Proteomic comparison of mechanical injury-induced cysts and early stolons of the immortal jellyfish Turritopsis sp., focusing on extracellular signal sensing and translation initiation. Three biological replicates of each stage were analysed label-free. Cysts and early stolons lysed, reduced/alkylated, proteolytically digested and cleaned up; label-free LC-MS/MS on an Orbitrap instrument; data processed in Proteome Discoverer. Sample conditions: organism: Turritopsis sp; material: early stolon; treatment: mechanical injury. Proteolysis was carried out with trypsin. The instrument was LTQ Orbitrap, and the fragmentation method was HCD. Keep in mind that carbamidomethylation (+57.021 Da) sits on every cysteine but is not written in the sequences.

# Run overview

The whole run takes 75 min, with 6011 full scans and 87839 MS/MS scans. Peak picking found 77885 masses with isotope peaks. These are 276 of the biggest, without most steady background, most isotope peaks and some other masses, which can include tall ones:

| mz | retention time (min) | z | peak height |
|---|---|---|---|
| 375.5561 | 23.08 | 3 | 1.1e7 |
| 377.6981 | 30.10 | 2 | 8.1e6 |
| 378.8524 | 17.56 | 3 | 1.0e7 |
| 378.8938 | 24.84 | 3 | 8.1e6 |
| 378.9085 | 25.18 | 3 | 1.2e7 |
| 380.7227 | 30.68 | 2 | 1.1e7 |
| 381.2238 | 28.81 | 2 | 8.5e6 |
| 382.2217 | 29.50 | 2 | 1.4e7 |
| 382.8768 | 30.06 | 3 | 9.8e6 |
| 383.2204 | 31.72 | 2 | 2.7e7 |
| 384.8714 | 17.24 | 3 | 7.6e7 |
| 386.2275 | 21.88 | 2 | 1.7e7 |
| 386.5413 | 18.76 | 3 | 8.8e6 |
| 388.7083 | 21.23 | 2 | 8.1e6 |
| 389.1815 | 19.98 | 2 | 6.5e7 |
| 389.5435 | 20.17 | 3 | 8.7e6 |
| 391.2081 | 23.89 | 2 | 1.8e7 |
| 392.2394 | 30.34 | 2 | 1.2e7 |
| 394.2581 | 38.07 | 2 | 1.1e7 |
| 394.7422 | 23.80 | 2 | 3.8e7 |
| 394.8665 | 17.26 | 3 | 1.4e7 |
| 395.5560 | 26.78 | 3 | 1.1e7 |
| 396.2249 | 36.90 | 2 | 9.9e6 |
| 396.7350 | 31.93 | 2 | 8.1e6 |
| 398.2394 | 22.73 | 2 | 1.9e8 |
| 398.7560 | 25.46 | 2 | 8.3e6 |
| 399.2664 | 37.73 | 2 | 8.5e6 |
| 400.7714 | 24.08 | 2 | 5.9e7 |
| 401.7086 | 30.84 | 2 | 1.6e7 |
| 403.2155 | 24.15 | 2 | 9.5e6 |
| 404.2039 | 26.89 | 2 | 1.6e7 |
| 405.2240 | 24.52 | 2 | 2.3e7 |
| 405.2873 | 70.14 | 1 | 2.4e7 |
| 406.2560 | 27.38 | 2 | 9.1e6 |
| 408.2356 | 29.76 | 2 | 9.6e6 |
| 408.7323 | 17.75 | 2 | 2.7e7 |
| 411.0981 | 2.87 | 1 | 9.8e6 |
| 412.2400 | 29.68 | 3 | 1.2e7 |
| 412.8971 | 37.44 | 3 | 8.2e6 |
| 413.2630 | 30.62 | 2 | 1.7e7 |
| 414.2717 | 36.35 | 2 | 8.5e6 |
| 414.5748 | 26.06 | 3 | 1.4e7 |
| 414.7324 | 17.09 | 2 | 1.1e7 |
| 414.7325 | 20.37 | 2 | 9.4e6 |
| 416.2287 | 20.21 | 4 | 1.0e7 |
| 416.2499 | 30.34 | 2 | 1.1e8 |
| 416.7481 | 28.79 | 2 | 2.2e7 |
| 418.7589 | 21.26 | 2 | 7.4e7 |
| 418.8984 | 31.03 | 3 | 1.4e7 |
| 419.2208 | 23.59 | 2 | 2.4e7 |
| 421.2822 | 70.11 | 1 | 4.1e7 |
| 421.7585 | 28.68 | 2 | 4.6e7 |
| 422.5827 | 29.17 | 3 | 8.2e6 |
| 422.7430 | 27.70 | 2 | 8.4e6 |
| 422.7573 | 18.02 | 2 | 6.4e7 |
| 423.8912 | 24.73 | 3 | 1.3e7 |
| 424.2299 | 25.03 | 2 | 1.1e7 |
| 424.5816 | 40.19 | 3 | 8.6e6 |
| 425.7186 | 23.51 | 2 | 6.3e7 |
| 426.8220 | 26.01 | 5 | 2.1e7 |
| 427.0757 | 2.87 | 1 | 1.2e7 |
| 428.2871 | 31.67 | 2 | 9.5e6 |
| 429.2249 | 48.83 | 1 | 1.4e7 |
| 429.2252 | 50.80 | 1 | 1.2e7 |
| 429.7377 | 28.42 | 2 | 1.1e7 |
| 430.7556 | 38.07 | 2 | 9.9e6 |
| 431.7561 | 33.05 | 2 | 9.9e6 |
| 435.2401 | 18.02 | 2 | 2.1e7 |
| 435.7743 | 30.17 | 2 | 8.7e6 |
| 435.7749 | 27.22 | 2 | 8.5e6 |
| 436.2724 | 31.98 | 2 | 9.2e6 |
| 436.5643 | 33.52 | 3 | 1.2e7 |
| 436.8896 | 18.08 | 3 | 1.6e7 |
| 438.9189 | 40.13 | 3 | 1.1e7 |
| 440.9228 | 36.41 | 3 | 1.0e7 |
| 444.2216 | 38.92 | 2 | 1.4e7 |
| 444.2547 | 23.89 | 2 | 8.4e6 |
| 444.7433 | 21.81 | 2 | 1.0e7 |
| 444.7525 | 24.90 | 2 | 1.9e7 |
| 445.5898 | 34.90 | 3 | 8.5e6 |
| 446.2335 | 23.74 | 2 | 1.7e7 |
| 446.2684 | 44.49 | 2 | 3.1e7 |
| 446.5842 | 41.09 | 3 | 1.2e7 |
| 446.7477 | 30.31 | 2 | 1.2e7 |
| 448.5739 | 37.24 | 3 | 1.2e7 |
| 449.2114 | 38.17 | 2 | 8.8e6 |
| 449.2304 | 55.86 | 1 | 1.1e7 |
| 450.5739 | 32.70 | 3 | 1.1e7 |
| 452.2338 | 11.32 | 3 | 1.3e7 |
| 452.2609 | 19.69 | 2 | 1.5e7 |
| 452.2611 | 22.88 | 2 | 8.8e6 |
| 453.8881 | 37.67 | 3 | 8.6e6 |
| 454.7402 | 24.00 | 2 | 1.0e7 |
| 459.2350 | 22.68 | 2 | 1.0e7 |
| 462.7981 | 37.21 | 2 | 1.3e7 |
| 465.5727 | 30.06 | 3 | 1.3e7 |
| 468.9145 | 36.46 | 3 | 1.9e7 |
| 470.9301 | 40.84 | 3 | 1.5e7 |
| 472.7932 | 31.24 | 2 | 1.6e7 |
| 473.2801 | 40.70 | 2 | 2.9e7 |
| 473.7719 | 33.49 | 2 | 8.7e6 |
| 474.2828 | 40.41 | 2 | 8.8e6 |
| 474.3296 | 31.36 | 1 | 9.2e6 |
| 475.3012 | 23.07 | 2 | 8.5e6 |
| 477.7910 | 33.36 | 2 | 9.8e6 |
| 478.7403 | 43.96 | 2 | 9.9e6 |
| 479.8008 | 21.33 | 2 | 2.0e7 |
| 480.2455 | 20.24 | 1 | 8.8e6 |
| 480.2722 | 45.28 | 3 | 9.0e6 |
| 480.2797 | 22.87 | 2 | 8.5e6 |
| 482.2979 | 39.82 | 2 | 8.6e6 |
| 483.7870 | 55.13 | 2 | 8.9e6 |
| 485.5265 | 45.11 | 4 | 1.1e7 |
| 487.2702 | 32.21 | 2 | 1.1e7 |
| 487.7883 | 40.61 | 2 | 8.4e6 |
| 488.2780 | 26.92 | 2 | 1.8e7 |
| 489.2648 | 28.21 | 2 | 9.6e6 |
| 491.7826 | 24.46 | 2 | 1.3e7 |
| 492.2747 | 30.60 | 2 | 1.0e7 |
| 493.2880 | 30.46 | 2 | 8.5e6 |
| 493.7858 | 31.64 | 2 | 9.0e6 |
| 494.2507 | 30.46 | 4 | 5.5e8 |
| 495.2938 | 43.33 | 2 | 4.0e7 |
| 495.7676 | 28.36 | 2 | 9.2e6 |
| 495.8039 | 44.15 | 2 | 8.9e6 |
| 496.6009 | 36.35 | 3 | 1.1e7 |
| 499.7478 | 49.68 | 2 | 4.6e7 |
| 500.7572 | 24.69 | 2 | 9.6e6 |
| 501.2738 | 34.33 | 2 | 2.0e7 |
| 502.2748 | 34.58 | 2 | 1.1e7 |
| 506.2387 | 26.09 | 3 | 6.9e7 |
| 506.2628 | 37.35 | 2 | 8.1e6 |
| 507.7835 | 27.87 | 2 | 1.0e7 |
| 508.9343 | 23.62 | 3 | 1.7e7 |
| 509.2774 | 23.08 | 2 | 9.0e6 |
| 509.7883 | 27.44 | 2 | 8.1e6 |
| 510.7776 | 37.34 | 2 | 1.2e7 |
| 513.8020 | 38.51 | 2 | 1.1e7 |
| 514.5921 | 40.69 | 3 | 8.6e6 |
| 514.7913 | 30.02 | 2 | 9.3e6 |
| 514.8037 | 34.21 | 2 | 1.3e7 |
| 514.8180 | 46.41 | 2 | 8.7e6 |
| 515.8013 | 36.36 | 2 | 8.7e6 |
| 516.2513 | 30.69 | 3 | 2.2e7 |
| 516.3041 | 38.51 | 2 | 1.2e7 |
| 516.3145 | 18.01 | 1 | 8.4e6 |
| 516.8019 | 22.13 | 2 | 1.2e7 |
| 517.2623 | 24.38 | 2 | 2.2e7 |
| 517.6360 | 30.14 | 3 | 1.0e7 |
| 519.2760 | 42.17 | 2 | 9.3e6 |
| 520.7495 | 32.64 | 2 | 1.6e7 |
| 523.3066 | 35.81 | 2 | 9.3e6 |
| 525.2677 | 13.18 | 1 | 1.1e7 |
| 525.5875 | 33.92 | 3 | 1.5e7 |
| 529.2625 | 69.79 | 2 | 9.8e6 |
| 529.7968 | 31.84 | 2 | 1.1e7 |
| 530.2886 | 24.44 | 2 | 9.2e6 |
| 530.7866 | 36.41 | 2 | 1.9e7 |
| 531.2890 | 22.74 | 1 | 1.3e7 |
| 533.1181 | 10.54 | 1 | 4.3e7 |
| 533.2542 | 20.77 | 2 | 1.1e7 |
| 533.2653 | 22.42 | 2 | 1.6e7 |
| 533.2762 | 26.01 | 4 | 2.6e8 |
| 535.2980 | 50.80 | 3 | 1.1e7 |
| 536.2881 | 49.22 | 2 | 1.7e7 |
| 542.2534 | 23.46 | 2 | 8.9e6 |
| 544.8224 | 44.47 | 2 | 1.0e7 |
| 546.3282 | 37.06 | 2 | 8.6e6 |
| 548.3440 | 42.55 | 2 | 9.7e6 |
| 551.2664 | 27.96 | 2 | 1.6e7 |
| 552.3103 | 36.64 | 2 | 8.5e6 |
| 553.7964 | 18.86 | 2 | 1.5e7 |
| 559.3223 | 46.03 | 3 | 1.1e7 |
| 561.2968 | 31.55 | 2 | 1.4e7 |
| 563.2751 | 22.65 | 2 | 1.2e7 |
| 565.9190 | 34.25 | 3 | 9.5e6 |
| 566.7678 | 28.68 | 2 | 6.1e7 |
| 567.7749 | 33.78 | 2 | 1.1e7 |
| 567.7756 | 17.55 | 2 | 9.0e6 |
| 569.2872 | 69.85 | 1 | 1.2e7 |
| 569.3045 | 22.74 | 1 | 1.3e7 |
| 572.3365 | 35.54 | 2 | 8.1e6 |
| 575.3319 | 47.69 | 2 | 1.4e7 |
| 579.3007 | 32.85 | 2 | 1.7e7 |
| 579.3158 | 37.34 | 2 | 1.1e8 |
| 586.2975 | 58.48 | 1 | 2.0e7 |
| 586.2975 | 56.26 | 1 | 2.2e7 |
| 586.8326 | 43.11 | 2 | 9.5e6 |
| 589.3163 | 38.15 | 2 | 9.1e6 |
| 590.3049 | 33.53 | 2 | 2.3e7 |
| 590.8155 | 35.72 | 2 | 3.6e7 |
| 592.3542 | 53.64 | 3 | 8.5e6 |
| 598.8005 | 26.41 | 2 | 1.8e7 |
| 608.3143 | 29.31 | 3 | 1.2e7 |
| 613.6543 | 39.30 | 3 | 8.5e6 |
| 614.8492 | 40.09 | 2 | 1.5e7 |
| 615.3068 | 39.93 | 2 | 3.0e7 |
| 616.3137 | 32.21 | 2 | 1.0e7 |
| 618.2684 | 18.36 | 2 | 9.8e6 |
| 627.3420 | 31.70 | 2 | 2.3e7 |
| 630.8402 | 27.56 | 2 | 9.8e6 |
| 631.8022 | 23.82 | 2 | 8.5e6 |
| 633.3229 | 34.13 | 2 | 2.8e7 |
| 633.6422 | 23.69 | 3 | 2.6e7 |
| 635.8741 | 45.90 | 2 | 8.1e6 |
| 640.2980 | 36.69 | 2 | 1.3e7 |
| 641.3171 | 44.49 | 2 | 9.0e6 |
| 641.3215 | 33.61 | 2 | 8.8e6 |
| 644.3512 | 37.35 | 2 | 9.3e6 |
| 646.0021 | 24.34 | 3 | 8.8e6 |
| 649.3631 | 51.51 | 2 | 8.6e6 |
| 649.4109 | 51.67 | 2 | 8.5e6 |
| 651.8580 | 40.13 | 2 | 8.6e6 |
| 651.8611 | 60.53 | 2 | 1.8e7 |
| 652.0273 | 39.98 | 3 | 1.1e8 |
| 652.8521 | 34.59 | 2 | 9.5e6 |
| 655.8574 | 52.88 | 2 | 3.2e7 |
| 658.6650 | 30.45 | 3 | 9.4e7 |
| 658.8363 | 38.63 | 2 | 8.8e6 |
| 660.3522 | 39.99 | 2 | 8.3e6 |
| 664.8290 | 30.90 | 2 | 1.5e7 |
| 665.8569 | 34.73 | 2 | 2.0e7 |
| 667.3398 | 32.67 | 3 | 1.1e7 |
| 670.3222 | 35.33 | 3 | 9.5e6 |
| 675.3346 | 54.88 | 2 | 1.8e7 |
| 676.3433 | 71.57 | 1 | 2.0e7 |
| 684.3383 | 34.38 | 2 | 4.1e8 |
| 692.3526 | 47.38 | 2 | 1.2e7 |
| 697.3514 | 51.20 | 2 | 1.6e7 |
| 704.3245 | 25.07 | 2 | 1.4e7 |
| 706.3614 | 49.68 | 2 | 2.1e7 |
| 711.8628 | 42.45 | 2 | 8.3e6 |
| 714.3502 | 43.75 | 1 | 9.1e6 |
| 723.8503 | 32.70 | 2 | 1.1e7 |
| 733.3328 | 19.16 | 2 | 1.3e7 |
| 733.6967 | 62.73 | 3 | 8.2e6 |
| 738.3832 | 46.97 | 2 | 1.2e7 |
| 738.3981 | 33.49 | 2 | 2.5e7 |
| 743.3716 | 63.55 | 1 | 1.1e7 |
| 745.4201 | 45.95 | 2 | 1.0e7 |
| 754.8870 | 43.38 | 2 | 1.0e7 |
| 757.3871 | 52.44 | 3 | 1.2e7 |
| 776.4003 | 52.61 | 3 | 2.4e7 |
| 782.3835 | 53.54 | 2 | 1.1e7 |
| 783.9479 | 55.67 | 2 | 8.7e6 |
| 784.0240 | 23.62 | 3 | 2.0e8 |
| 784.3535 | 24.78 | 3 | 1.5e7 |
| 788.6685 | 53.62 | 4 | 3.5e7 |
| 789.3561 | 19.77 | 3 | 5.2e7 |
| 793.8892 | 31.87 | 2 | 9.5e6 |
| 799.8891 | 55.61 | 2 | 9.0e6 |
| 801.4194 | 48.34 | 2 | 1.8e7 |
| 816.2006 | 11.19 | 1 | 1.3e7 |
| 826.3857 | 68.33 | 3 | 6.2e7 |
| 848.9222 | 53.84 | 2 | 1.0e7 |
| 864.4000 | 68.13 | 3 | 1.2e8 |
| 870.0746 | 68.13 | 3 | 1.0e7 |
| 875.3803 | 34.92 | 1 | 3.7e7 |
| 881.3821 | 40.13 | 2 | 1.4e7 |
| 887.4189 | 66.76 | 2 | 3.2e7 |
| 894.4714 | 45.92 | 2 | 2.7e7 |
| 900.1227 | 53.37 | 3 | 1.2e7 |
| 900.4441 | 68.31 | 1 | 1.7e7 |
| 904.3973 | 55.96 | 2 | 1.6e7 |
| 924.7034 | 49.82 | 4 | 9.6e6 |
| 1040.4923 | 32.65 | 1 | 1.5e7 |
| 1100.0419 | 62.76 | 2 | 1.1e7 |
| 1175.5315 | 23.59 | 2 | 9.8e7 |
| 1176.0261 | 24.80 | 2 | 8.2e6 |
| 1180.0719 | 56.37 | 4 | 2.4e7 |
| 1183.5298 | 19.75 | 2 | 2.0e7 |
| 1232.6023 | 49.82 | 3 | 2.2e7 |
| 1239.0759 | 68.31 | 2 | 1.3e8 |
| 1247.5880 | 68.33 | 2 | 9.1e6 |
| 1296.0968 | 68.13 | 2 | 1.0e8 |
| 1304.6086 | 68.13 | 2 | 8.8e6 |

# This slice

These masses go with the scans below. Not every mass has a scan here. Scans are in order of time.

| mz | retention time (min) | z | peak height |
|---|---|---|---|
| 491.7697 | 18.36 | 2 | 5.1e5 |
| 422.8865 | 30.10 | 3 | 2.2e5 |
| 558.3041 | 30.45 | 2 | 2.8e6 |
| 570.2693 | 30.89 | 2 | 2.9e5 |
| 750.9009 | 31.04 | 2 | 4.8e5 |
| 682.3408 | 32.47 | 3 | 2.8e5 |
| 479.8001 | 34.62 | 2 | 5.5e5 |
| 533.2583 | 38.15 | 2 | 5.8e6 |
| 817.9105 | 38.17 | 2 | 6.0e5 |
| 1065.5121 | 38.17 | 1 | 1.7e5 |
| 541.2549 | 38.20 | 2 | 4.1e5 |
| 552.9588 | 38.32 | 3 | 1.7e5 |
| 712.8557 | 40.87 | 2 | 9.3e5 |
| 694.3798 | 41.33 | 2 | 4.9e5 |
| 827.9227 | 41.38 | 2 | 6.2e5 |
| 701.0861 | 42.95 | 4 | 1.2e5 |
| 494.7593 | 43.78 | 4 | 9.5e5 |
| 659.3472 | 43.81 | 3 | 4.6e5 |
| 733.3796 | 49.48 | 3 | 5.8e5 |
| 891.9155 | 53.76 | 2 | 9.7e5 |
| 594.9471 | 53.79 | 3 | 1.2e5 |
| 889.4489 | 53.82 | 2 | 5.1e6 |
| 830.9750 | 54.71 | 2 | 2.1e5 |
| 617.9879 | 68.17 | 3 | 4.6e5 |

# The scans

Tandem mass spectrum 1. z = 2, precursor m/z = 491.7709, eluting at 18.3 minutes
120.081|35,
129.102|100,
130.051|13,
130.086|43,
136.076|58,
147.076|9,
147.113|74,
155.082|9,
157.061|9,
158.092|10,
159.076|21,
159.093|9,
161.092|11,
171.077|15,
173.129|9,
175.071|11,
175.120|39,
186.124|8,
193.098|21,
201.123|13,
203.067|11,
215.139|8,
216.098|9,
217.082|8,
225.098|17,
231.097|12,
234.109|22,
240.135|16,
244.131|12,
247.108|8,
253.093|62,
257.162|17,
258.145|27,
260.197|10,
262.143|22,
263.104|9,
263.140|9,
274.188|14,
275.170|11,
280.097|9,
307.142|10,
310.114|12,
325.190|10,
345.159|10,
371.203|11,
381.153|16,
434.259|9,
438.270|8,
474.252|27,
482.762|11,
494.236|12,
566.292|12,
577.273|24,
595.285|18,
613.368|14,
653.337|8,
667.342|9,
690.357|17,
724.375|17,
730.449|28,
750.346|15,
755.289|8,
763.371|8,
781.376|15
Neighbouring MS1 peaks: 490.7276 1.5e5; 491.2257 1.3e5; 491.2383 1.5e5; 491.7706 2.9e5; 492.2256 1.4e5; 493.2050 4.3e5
Matches:
1) DHGAITIQK (prob. 99%)
Matched peaks: 129.102 y1-H2O; 130.086 y1-NH3; 147.113 y1; 225.098 a2; 253.093 b2; 257.162 y2-H2O; 258.145 y2-NH3; 275.170 y2; 310.114 b3; 381.153 b4; 434.259 y8^2+; 482.762 prec-H2O^2+; 494.236 b5; 577.273 b6-H2O; 595.285 b6; 690.357 b7-H2O; 730.449 y7

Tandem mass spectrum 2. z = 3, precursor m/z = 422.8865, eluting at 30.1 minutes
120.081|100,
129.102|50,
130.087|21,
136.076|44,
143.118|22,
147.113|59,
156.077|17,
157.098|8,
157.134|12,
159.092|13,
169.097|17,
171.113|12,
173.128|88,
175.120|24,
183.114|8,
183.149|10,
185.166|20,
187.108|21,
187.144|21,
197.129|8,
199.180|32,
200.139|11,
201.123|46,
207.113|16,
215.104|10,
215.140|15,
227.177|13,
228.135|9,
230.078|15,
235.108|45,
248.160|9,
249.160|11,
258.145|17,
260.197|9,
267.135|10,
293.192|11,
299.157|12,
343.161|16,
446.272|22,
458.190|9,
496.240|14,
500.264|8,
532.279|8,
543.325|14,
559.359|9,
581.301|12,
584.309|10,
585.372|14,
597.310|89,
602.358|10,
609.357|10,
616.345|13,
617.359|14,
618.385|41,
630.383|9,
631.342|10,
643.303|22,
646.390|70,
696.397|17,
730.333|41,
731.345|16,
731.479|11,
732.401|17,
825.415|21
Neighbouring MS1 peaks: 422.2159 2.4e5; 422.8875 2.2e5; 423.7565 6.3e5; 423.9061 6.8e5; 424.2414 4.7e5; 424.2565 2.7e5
Matches:
1) VDGGLDIPHSTR (prob. 65%)
2) something else (prob. 35%)
Matched peaks: 175.120 y1; 187.108 a2; 215.104 b2; 299.157 y5^2+; 496.240 b10^2+; 500.264 y4; 597.310 y5; 825.415 y7

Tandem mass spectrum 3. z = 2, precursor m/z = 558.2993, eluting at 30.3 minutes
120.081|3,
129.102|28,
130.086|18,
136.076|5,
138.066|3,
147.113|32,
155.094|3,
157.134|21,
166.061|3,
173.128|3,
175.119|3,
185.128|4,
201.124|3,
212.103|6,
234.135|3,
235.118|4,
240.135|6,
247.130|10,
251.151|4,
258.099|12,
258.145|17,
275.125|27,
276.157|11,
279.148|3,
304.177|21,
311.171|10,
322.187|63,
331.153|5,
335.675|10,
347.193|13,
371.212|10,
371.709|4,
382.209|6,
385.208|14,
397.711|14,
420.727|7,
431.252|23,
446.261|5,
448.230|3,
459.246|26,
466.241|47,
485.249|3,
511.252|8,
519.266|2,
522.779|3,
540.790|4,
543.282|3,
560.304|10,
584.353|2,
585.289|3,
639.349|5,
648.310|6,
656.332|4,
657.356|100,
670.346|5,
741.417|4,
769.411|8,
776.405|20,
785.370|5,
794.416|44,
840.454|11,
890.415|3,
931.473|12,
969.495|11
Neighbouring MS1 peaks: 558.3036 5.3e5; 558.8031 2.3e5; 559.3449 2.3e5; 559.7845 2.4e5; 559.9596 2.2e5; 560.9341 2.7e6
Matches:
1) AIHHPNVAEK (prob. 99%)
Matched peaks: 129.102 y1-H2O; 130.086 y1-NH3; 147.113 y1; 157.134 a2; 185.128 b2; 212.103 internal-PN; 235.118 internal-HP; 247.130 internal-HH-CO; 251.151 internal-IH; 258.145 y2-H2O; 275.125 internal-HH; 276.157 y2; 304.177 b3-H2O; 311.171 internal-PNV; 322.187 b3; 335.675 b6^2+; 347.193 y3; 382.209 internal-PNVA; 385.208 b7^2+; 397.711 y7^2+; 420.727 b8^2+; 431.252 a4; 446.261 y4; 448.230 internal-HPNV; 459.246 b4; 466.241 y8^2+; 485.249 b9^2+; 511.252 internal-PNVAE; 522.779 y9^2+; 543.282 y5-NH3; 560.304 y5; 639.349 y6-H2O; 657.356 y6; 670.346 b6; 741.417 a7; 769.411 b7; 776.405 y7-H2O; 794.416 y7; 840.454 b8; 931.473 y8; 969.495 b9

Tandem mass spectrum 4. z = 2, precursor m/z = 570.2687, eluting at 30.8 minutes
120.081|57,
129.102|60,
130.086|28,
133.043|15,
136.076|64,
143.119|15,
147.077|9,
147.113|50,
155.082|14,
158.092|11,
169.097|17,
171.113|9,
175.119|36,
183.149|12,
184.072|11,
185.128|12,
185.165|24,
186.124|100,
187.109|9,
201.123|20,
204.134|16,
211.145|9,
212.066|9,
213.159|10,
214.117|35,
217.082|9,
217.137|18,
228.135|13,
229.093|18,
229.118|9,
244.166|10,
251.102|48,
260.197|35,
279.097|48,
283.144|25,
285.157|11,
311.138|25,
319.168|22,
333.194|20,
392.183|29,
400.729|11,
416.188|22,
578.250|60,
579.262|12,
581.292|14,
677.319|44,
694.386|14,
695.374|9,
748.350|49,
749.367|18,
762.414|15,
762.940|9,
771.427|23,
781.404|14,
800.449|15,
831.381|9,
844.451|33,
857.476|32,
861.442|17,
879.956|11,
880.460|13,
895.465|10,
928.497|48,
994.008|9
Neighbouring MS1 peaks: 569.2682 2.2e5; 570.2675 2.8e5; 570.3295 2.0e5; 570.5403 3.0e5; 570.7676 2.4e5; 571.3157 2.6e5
Matches:
1) DYLAVGSDSGR (prob. 99%)
Matched peaks: 136.076 imm Y; 158.092 y1-NH3; 175.119 y1; 228.135 internal-AVG; 251.102 a2; 279.097 b2; 319.168 y3; 392.183 b3; 416.188 y4-H2O; 578.250 y6; 677.319 y7; 748.350 y8; 861.442 y9

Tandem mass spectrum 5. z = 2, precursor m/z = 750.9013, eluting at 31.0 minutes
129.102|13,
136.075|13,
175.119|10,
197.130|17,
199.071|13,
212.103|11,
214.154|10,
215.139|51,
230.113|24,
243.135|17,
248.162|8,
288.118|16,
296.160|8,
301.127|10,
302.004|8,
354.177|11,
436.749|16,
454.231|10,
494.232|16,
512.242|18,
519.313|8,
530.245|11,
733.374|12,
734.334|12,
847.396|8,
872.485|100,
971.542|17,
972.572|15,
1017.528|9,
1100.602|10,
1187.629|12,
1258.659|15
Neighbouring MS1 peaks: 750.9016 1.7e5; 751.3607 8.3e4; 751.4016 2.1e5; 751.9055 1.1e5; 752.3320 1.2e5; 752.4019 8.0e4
Matches:
1) EIASEVPQQSAITK (prob. 99%)
Matched peaks: 129.102 y1-H2O; 197.130 internal-VP; 215.139 a2; 243.135 b2; 248.162 y2; 288.118 internal-ASE; 296.160 b3-H2O; 354.177 internal-PQQ; 436.749 y8^2+; 454.231 internal-EVPQ; 512.242 b5-H2O; 519.313 y5; 530.245 b5; 872.485 y8; 971.542 y9; 1100.602 y10; 1187.629 y11; 1258.659 y12

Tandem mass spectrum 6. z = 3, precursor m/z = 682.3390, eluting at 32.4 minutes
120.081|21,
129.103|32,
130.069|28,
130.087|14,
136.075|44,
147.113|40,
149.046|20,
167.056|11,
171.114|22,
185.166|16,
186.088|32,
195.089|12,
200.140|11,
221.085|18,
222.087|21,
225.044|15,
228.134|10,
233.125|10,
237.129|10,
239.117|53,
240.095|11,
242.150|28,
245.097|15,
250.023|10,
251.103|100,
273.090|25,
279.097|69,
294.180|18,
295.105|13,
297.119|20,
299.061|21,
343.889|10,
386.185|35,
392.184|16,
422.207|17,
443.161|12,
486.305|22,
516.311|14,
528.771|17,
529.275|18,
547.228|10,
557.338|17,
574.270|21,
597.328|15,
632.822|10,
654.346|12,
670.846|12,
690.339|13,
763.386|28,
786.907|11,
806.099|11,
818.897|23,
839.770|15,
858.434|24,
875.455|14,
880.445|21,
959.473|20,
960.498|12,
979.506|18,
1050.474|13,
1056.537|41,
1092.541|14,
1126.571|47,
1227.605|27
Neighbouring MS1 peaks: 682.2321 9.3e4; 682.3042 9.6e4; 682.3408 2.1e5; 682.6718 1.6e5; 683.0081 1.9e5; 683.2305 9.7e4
Matches:
1) DYLQGQIGNPTGEDAPNKK (prob. 99%)
Matched peaks: 129.103 y1-H2O; 130.087 y1-NH3; 136.075 imm Y; 147.113 y1; 251.103 a2; 279.097 b2; 392.184 b3; 486.305 y4; 528.771 y10^2+; 529.275 y10^2+ M+1; 557.338 y5; 670.846 y13^2+; 763.386 y15^2+; 818.897 y16-NH3^2+; 858.434 y8; 959.473 y9; 1056.537 y10; 1227.605 y12

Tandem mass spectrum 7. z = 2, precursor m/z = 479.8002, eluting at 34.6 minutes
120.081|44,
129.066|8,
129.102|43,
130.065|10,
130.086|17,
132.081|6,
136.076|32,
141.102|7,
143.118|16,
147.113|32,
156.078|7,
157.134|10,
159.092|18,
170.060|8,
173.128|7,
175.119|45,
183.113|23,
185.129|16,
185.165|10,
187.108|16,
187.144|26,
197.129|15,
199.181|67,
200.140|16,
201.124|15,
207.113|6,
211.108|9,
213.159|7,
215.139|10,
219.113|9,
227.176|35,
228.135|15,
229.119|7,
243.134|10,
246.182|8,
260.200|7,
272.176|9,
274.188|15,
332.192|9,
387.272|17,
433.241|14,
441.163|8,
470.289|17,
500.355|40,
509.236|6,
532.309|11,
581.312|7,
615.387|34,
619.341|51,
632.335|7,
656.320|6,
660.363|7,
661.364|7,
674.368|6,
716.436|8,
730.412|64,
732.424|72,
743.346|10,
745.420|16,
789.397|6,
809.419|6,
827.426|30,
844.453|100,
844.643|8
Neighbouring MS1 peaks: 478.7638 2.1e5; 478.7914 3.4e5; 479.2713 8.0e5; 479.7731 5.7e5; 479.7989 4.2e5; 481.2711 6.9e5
Matches:
1) LLISVTGGAK (prob. 95%)
Matched peaks: 129.102 y1-H2O; 130.086 y1-NH3; 147.113 y1; 199.181 a2; 200.140 y2-H2O; 201.124 y2-NH3; 227.176 b2; 332.192 y4; 433.241 y5; 532.309 y6; 619.341 y7; 732.424 y8

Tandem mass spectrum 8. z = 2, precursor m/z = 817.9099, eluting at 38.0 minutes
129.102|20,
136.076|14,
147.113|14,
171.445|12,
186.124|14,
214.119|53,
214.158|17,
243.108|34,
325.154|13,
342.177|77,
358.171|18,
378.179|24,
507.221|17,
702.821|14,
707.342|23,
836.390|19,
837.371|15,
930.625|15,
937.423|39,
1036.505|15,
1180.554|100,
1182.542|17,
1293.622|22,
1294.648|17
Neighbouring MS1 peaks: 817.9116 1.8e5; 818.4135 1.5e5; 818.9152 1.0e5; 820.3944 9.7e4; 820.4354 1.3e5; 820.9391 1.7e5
Matches:
1) VNQIGSVTESIEACK (prob. 99%)
Matched peaks: 129.102 y1-H2O; 147.113 y1; 186.124 a2; 214.119 b2; 243.108 internal-NQ; 325.154 b3-NH3; 342.177 b3; 378.179 y3; 507.221 y4; 707.342 y6; 836.390 y7; 937.423 y8; 1036.505 y9; 1180.554 y11; 1293.622 y12

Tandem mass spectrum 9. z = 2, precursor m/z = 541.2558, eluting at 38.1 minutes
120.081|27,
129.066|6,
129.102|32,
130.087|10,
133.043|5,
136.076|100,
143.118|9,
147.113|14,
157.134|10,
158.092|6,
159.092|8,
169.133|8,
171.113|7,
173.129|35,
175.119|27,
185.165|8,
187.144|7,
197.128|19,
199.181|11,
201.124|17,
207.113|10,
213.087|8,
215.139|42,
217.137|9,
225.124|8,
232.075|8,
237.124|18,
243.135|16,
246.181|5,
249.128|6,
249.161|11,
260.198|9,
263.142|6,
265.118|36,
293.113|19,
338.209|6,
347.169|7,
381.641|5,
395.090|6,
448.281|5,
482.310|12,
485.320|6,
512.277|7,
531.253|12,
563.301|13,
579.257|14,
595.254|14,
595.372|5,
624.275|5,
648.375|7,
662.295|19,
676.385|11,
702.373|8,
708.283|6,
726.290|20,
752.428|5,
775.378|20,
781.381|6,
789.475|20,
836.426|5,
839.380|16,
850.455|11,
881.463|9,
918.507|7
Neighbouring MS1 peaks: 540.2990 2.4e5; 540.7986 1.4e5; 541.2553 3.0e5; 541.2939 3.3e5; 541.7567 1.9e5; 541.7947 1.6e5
Matches:
1) ELLMTM[Oxidation]GDR (prob. 65%)
2) ELLM[Oxidation]TMGDR (prob. 35%)
Too few site-determining ions to place the modification firmly.
Matched peaks under the best match: 158.092 y1-NH3; 175.119 y1; 215.139 a2; 225.124 b2-H2O; 243.135 b2; 338.209 b3-H2O; 347.169 y3; 531.253 y5-CH4SO; 595.254 y5; 662.295 y6-CH4SO; 708.283 y6-H2O; 726.290 y6; 775.378 y7-CH4SO; 839.380 y7

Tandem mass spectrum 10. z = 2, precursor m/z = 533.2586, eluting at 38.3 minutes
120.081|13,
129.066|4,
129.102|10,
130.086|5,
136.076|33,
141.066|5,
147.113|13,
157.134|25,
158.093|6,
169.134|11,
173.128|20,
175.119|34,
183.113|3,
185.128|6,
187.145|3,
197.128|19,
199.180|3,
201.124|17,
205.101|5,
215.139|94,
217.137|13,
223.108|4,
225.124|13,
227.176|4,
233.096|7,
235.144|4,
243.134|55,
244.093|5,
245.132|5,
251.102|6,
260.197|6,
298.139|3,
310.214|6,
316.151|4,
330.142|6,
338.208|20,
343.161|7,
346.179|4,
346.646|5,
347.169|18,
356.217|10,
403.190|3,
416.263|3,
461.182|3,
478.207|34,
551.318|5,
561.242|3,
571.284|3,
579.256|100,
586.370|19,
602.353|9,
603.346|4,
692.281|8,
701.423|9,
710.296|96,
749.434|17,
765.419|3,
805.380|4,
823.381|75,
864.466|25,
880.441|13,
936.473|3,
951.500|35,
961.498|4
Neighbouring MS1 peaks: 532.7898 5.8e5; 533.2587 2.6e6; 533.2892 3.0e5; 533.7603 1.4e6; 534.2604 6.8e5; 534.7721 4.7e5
Matches:
1) ELLMTMGDR (prob. 99%)
Matched peaks: 158.093 y1-NH3; 175.119 y1; 199.180 internal-LL-CO; 205.101 internal-MT-CO; 215.139 a2; 217.137 internal-LM-CO; 225.124 b2-H2O; 227.176 internal-LL; 233.096 internal-MT; 243.134 b2; 245.132 internal-LM; 330.142 y3-NH3; 338.208 b3-H2O; 346.179 internal-LMT; 346.646 y6-H2O^2+; 347.169 y3; 356.217 b3; 403.190 y7-H2O^2+; 461.182 y4-NH3; 478.207 y4; 561.242 y5-H2O; 579.256 y5; 692.281 y6-H2O; 710.296 y6; 823.381 y7; 936.473 y8

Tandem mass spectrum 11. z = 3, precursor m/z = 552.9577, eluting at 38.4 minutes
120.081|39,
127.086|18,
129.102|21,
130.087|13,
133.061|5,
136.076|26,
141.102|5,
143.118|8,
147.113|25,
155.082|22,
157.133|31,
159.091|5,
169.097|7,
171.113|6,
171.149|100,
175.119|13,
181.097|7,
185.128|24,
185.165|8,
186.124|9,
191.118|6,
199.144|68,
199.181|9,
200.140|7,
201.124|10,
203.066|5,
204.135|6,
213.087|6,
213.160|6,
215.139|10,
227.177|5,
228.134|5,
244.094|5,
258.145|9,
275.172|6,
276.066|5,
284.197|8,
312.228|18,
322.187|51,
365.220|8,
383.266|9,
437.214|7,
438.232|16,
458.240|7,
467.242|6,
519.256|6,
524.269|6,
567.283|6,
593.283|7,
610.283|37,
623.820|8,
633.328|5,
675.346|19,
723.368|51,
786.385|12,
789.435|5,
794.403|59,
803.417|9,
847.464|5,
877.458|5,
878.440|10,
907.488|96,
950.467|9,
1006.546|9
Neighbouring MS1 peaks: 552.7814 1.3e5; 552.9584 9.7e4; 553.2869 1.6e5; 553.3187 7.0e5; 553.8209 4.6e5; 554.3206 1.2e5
Matches:
1) EPAILAEHTGTVSFGK (prob. 80%)
2) something else (prob. 20%)
Matched peaks: 120.081 imm F; 129.102 y1-H2O; 130.087 y1-NH3; 147.113 y1; 186.124 y2-H2O; 204.135 y2; 438.232 y4; 458.240 y9-H2O^2+; 467.242 y9^2+; 567.283 y11^2+; 623.820 y12^2+

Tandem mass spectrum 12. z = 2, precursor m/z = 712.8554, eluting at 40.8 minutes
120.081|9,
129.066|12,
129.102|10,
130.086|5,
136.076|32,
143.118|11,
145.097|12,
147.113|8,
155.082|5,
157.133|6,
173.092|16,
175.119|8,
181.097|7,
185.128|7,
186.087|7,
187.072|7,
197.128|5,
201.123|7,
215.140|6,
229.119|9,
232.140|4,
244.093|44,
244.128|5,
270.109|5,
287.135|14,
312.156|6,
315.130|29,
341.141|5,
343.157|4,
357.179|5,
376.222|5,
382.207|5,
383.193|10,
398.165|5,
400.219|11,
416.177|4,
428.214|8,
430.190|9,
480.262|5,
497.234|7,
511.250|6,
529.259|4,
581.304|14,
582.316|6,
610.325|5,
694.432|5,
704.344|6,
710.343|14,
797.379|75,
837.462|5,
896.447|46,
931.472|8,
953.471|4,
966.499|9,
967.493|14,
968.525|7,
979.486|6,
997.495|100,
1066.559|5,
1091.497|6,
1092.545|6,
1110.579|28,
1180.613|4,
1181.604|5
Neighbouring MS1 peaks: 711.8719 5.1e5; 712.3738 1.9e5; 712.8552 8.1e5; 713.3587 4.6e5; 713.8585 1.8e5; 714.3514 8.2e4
Matches:
1) GADALTVSETTFGR (prob. 99%)
Matched peaks: 120.081 imm F; 129.066 b2; 157.133 internal-AL-CO; 175.119 y1; 185.128 internal-AL; 187.072 internal-AD; 197.128 internal-LT-H2O; 201.123 internal-TV; 215.140 internal-LT; 232.140 y2; 244.093 b3; 287.135 a4; 315.130 b4; 400.219 a5; 428.214 b5; 480.262 y4; 511.250 b6-H2O; 529.259 b6; 581.304 y5; 610.325 b7-H2O; 704.344 prec-NH3^2+; 710.343 y6; 797.379 y7; 896.447 y8; 979.486 y9-H2O; 997.495 y9; 1110.579 y10

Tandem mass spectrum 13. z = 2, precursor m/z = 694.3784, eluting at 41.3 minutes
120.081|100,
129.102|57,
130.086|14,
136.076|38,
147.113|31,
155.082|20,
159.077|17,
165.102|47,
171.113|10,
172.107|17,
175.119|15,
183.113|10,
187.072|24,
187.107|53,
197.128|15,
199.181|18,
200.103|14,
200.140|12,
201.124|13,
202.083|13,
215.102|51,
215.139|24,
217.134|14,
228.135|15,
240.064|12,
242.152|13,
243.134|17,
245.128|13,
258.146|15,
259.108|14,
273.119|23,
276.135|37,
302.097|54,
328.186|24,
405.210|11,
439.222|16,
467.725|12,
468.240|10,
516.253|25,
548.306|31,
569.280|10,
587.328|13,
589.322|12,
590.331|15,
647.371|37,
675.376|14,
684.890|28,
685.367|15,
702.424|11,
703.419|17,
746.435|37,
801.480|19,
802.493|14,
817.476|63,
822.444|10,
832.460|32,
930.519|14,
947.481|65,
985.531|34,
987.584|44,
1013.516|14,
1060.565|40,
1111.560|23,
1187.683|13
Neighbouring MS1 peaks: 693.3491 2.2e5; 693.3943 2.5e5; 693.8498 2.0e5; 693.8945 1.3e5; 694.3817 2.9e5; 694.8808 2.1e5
Matches:
1) GEDVGLAVVGGSISK (prob. 98%)
Matched peaks: 129.102 y1-H2O; 130.086 y1-NH3; 147.113 y1; 159.077 a2; 187.072 b2; 202.083 internal-GGS; 242.152 internal-GLA; 258.146 internal-GSI; 302.097 b3; 548.306 y6; 647.371 y7; 685.367 prec-H2O^2+; 746.435 y8; 817.476 y9; 822.444 b9-H2O; 987.584 y11

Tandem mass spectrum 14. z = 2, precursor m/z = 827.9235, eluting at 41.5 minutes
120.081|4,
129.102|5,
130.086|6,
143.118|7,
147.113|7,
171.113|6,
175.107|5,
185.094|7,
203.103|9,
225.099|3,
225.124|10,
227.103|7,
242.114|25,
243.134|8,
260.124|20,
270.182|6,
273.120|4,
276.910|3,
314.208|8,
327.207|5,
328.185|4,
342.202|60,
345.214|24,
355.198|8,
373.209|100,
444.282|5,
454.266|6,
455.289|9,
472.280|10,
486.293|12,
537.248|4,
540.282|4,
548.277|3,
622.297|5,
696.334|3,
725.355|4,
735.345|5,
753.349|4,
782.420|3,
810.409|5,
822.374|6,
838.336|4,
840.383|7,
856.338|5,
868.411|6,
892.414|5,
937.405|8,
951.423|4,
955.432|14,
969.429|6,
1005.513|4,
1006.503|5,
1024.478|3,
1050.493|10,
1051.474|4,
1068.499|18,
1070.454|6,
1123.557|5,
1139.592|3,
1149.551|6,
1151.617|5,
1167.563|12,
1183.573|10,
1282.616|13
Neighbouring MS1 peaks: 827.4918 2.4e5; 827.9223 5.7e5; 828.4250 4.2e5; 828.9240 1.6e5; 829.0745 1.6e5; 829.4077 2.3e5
Matches:
1) TTGIVLDSGDGVSHTVP (prob. 99%)
Matched peaks: 143.118 internal-GI-CO; 171.113 internal-GI; 175.107 a2; 185.094 b2-H2O; 203.103 b2; 225.099 internal-SH; 242.114 b3-H2O; 260.124 b3; 270.182 internal-GIV; 328.185 internal-VLD; 345.214 a4; 355.198 b4-H2O; 373.209 b4; 444.282 a5; 454.266 b5-H2O; 472.280 b5; 540.282 y5; 868.411 y9; 955.432 y10; 1070.454 y11; 1183.573 y12; 1282.616 y13

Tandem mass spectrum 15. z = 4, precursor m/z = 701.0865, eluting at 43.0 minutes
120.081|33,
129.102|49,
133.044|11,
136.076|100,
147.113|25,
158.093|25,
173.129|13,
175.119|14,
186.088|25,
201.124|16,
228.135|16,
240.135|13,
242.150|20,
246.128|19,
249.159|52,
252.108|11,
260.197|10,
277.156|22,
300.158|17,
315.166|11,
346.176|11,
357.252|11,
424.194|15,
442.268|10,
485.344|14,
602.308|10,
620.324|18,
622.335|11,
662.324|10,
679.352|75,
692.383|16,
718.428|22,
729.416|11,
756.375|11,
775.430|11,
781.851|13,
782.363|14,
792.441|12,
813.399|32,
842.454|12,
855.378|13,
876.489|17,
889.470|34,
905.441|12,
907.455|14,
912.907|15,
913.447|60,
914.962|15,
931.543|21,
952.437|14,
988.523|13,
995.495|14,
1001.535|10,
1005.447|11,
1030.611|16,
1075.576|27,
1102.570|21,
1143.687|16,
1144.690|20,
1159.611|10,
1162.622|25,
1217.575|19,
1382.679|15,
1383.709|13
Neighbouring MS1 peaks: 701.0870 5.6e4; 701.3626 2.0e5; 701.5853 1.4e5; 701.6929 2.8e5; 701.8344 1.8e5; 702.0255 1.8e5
Matches:
1) HNTAPVLNGGYHGEDFNADLGGINYR (prob. 90%)
Matched peaks: 120.081 imm F; 136.076 imm Y; 158.093 y1-NH3; 175.119 y1; 228.135 internal-LGG; 252.108 b2; 300.158 internal-ADL; 424.194 b4; 602.308 b6-H2O; 620.324 b6; 622.335 y5; 662.324 y6-NH3; 679.352 y6; 781.851 b15^2+; 792.441 y7; 855.378 b16^2+; 889.470 y8-H2O; 907.455 y8; 1005.447 b19^2+

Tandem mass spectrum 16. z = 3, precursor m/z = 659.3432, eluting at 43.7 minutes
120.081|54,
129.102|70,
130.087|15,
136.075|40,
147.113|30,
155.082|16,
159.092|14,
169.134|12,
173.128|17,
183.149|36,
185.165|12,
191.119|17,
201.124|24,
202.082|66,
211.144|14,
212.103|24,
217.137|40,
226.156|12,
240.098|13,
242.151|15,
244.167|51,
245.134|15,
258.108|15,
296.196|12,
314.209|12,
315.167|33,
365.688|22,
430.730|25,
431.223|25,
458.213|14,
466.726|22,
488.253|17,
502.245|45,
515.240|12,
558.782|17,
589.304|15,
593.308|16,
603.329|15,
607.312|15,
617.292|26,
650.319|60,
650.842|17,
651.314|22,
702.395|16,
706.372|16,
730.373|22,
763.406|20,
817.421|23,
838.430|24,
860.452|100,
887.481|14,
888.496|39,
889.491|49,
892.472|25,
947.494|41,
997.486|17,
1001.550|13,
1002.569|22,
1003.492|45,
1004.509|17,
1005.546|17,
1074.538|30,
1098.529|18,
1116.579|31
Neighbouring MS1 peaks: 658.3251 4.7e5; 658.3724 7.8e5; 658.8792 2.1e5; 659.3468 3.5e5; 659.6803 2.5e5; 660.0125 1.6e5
Matches: no reliable match

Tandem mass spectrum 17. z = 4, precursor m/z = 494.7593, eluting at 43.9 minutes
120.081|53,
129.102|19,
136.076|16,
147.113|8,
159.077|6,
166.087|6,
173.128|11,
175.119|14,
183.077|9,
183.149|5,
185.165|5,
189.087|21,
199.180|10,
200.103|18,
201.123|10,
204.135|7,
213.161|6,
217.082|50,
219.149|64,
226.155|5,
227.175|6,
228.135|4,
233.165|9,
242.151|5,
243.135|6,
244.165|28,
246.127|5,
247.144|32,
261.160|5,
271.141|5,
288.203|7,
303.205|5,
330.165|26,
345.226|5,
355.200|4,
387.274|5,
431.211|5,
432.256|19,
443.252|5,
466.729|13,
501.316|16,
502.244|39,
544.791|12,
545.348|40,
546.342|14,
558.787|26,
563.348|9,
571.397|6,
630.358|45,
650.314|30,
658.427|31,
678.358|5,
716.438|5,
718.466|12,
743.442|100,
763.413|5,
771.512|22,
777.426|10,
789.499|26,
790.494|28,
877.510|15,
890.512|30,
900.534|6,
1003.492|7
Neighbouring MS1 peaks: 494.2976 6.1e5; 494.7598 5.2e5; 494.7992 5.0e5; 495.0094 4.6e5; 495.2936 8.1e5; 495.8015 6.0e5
Matches: no peptide assigned

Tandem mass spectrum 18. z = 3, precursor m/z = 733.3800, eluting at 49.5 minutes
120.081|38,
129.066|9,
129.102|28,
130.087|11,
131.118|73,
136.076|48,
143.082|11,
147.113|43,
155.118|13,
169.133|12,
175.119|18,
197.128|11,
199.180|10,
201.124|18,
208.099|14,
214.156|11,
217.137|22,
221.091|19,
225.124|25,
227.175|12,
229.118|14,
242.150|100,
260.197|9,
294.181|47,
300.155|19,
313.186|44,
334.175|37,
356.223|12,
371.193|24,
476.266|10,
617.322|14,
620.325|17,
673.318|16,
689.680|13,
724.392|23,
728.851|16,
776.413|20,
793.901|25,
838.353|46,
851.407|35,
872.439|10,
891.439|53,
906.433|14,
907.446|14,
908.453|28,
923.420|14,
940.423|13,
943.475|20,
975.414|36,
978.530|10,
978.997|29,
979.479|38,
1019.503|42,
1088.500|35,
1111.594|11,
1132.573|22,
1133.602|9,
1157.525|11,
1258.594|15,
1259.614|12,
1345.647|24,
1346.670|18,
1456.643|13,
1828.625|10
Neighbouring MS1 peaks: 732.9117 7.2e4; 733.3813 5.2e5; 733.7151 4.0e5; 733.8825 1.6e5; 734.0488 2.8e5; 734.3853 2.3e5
Matches:
1) LQAALDLQSGILHADENDFK (prob. 99%)
Matched peaks: 120.081 imm F; 129.102 y1-H2O; 130.087 y1-NH3; 143.082 internal-AA; 147.113 y1; 199.180 internal-IL-CO; 201.124 internal-LD-CO; 214.156 a2; 225.124 b2-NH3; 227.175 internal-IL; 229.118 internal-LD; 242.150 b2; 294.181 y2; 300.155 internal-ALD; 313.186 b3; 371.193 internal-AALD; 673.318 y12^2+; 728.851 y13-NH3^2+; 793.901 y14^2+; 838.353 y7; 851.407 y15^2+; 943.475 y17^2+; 975.414 y8; 978.997 y18^2+; 1088.500 y9; 1258.594 y11; 1345.647 y12; 1456.643 y13-NH3

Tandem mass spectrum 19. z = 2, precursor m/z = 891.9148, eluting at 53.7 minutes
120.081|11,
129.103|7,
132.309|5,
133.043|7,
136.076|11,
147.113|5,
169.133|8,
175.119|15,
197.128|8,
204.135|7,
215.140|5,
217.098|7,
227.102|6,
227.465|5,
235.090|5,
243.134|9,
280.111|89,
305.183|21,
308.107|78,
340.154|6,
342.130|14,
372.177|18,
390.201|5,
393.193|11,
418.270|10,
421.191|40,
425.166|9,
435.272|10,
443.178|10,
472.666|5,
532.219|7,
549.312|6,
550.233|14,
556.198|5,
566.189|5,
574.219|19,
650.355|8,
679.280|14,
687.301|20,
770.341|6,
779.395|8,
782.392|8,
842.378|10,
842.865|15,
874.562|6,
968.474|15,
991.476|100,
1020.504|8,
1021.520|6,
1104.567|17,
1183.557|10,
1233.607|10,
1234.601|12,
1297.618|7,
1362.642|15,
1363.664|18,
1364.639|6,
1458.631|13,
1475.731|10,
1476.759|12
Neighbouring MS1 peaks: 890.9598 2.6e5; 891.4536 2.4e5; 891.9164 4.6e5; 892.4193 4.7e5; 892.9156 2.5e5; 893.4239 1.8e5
Matches:
1) CFIEEIPDETMITGK (prob. 90%)
Matched peaks: 120.081 imm F; 129.103 y1-H2O; 133.043 a1; 147.113 y1; 197.128 internal-IT-H2O; 204.135 y2; 215.140 internal-IT; 243.134 internal-IE; 280.111 a2; 305.183 y3; 308.107 b2; 342.130 internal-PDE; 372.177 internal-IEE; 390.201 y7^2+; 393.193 a3; 418.270 y4; 421.191 b3; 443.178 internal-PDET; 532.219 b4-H2O; 549.312 y5; 550.233 b4; 574.219 internal-PDETM; 650.355 y6; 679.280 b5; 687.301 internal-PDETMI; 779.395 y7; 991.476 y9; 1104.567 y10; 1233.607 y11; 1234.601 y11 M+1; 1362.642 y12; 1475.731 y13

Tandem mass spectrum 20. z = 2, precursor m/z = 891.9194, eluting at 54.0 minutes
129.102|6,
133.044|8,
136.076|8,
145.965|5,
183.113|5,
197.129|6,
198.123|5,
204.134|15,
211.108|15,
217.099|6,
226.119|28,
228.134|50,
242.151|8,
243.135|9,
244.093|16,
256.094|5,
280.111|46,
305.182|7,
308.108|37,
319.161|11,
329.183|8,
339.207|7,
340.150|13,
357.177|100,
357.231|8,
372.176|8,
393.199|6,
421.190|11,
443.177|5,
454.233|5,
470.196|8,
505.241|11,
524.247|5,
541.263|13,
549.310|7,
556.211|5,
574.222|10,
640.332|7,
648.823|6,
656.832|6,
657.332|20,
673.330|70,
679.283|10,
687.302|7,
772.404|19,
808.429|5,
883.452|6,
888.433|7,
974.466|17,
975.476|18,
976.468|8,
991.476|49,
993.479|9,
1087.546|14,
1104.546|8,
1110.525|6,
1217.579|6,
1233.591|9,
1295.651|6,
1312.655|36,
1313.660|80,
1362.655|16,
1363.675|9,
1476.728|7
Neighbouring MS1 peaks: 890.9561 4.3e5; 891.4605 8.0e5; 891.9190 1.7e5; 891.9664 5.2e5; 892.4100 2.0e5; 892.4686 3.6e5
Same precursor as scan 19 and at about the same time. Shared peaks include scan 19's b5, y2, y3, y5, y9, y10, y11 and y12.
Matches:
1) CFIEEIPDETMITGK (prob. 90%)
Matched peaks: 129.102 y1-H2O; 133.044 a1; 204.134 y2; 280.111 a2; 305.182 y3; 308.108 b2; 372.176 internal-IEE; 393.199 a3; 421.190 b3; 443.177 internal-PDET; 549.310 y5; 574.222 internal-PDETM; 679.283 b5; 687.302 internal-PDETMI; 974.466 y9-NH3; 975.476 y9-NH3 M+1; 991.476 y9; 1087.546 y10-NH3; 1104.546 y10; 1233.591 y11; 1362.655 y12

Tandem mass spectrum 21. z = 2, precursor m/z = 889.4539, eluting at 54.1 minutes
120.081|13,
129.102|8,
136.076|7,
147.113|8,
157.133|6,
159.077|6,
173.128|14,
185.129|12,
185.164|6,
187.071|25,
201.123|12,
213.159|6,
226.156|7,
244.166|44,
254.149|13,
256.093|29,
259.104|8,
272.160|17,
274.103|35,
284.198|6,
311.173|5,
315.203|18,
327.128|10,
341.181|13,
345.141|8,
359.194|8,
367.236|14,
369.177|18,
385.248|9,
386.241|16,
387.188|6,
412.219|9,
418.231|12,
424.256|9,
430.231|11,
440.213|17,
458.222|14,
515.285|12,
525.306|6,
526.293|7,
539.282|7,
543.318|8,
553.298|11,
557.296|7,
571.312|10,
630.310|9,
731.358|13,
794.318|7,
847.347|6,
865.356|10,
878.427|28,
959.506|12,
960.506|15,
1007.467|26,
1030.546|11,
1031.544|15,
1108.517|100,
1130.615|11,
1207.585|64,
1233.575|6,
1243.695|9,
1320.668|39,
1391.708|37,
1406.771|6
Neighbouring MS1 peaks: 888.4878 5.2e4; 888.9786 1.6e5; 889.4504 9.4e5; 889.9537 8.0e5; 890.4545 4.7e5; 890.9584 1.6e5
Matches:
1) GESIALVTEFTDEVAS[Dehydrated]K (prob. 80%)
2) GESIALVTEFTDE[Dehydrated]VASK (prob. 5%)
3) something else (prob. 15%)
Too few site-determining ions to place the modification firmly.
Matched peaks under the best match: 120.081 imm F; 129.102 y1-H2O; 147.113 y1; 157.133 internal-IA-CO; 159.077 a2; 173.128 internal-SI-CO; 185.129 internal-IA; 185.164 internal-LV-CO; 187.071 b2; 201.123 internal-SI; 213.159 internal-LV; 254.149 internal-SIA-H2O; 256.093 b3-H2O; 272.160 internal-SIA; 274.103 b3; 284.198 internal-ALV; 359.194 a4; 369.177 b4-H2O; 386.241 y4; 387.188 b4; 430.231 a5; 440.213 b5-H2O; 458.222 b5; 515.285 y5; 543.318 a6; 553.298 b6-H2O; 571.312 b6; 630.310 y6; 731.358 y7; 878.427 y8; 1007.467 y9; 1108.517 y10; 1207.585 y11; 1320.668 y12; 1391.708 y13

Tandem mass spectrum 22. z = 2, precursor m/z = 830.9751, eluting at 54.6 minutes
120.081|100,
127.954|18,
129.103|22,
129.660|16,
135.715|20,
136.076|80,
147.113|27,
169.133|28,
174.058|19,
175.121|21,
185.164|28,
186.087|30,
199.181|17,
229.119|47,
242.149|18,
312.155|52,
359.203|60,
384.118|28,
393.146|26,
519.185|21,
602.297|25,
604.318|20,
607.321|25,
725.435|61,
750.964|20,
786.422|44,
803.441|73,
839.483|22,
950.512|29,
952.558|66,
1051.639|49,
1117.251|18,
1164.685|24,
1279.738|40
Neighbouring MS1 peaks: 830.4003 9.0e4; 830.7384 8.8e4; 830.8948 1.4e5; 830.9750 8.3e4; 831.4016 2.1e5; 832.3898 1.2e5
Matches:
1) GQPVDIVLNPLGVPSR (prob. 99%)
Matched peaks: 175.121 y1; 186.087 b2; 312.155 internal-PVD; 359.203 y3; 725.435 y7; 839.483 y8; 952.558 y9; 1051.639 y10; 1279.738 y12

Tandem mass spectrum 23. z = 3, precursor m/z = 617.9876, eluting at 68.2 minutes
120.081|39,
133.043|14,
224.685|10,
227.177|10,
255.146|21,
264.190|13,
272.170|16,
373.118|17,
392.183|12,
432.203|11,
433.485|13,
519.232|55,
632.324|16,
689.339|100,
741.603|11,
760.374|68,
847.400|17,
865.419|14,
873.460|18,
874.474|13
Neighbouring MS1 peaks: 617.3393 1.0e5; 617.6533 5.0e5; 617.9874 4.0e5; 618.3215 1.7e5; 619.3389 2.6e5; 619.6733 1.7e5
Matches:
1) ETCLLTFLLAGISCPR via the M+1 peak (prob. 99%)
Matched peaks: 120.081 imm F; 133.043 imm C(cam); 227.177 internal-LL; 255.146 y2-NH3; 272.170 y2; 373.118 b3-H2O; 432.203 y3; 519.232 y4; 632.324 y5; 689.339 y6; 760.374 y7; 847.400 b7-H2O; 865.419 b7; 873.460 y8

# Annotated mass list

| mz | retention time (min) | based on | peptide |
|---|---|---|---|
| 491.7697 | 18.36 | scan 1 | DHGAITIQK |
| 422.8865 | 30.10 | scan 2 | VDGGLDIPHSTR (uncertain) |
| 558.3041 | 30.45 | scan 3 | AIHHPNVAEK |
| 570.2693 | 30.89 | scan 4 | DYLAVGSDSGR |
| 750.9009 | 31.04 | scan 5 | EIASEVPQQSAITK |
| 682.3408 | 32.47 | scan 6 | DYLQGQIGNPTGEDAPNKK |
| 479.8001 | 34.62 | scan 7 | LLISVTGGAK |
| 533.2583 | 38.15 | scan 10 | ELLMTMGDR |
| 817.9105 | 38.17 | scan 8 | VNQIGSVTESIEACK |
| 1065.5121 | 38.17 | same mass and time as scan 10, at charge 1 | ELLMTMGDR |
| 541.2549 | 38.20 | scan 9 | ELLMTM[Oxidation]GDR (site uncertain) |
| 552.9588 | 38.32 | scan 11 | EPAILAEHTGTVSFGK (uncertain) |
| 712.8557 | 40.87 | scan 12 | GADALTVSETTFGR |
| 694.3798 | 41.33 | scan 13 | GEDVGLAVVGGSISK |
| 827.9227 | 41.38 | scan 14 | TTGIVLDSGDGVSHTVP |
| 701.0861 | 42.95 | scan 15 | HNTAPVLNGGYHGEDFNADLGGINYR |
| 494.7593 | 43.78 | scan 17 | unknown |
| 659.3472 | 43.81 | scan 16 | unknown |
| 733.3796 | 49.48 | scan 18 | LQAALDLQSGILHADENDFK |
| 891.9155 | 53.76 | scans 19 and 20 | CFIEEIPDETMITGK |
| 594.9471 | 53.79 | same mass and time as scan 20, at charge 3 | CFIEEIPDETMITGK |
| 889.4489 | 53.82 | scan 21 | GESIALVTEFTDEVAS[Dehydrated]K (site uncertain) |
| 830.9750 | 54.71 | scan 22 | GQPVDIVLNPLGVPSR |
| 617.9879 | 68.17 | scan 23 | ETCLLTFLLAGISCPR via the M+1 peak |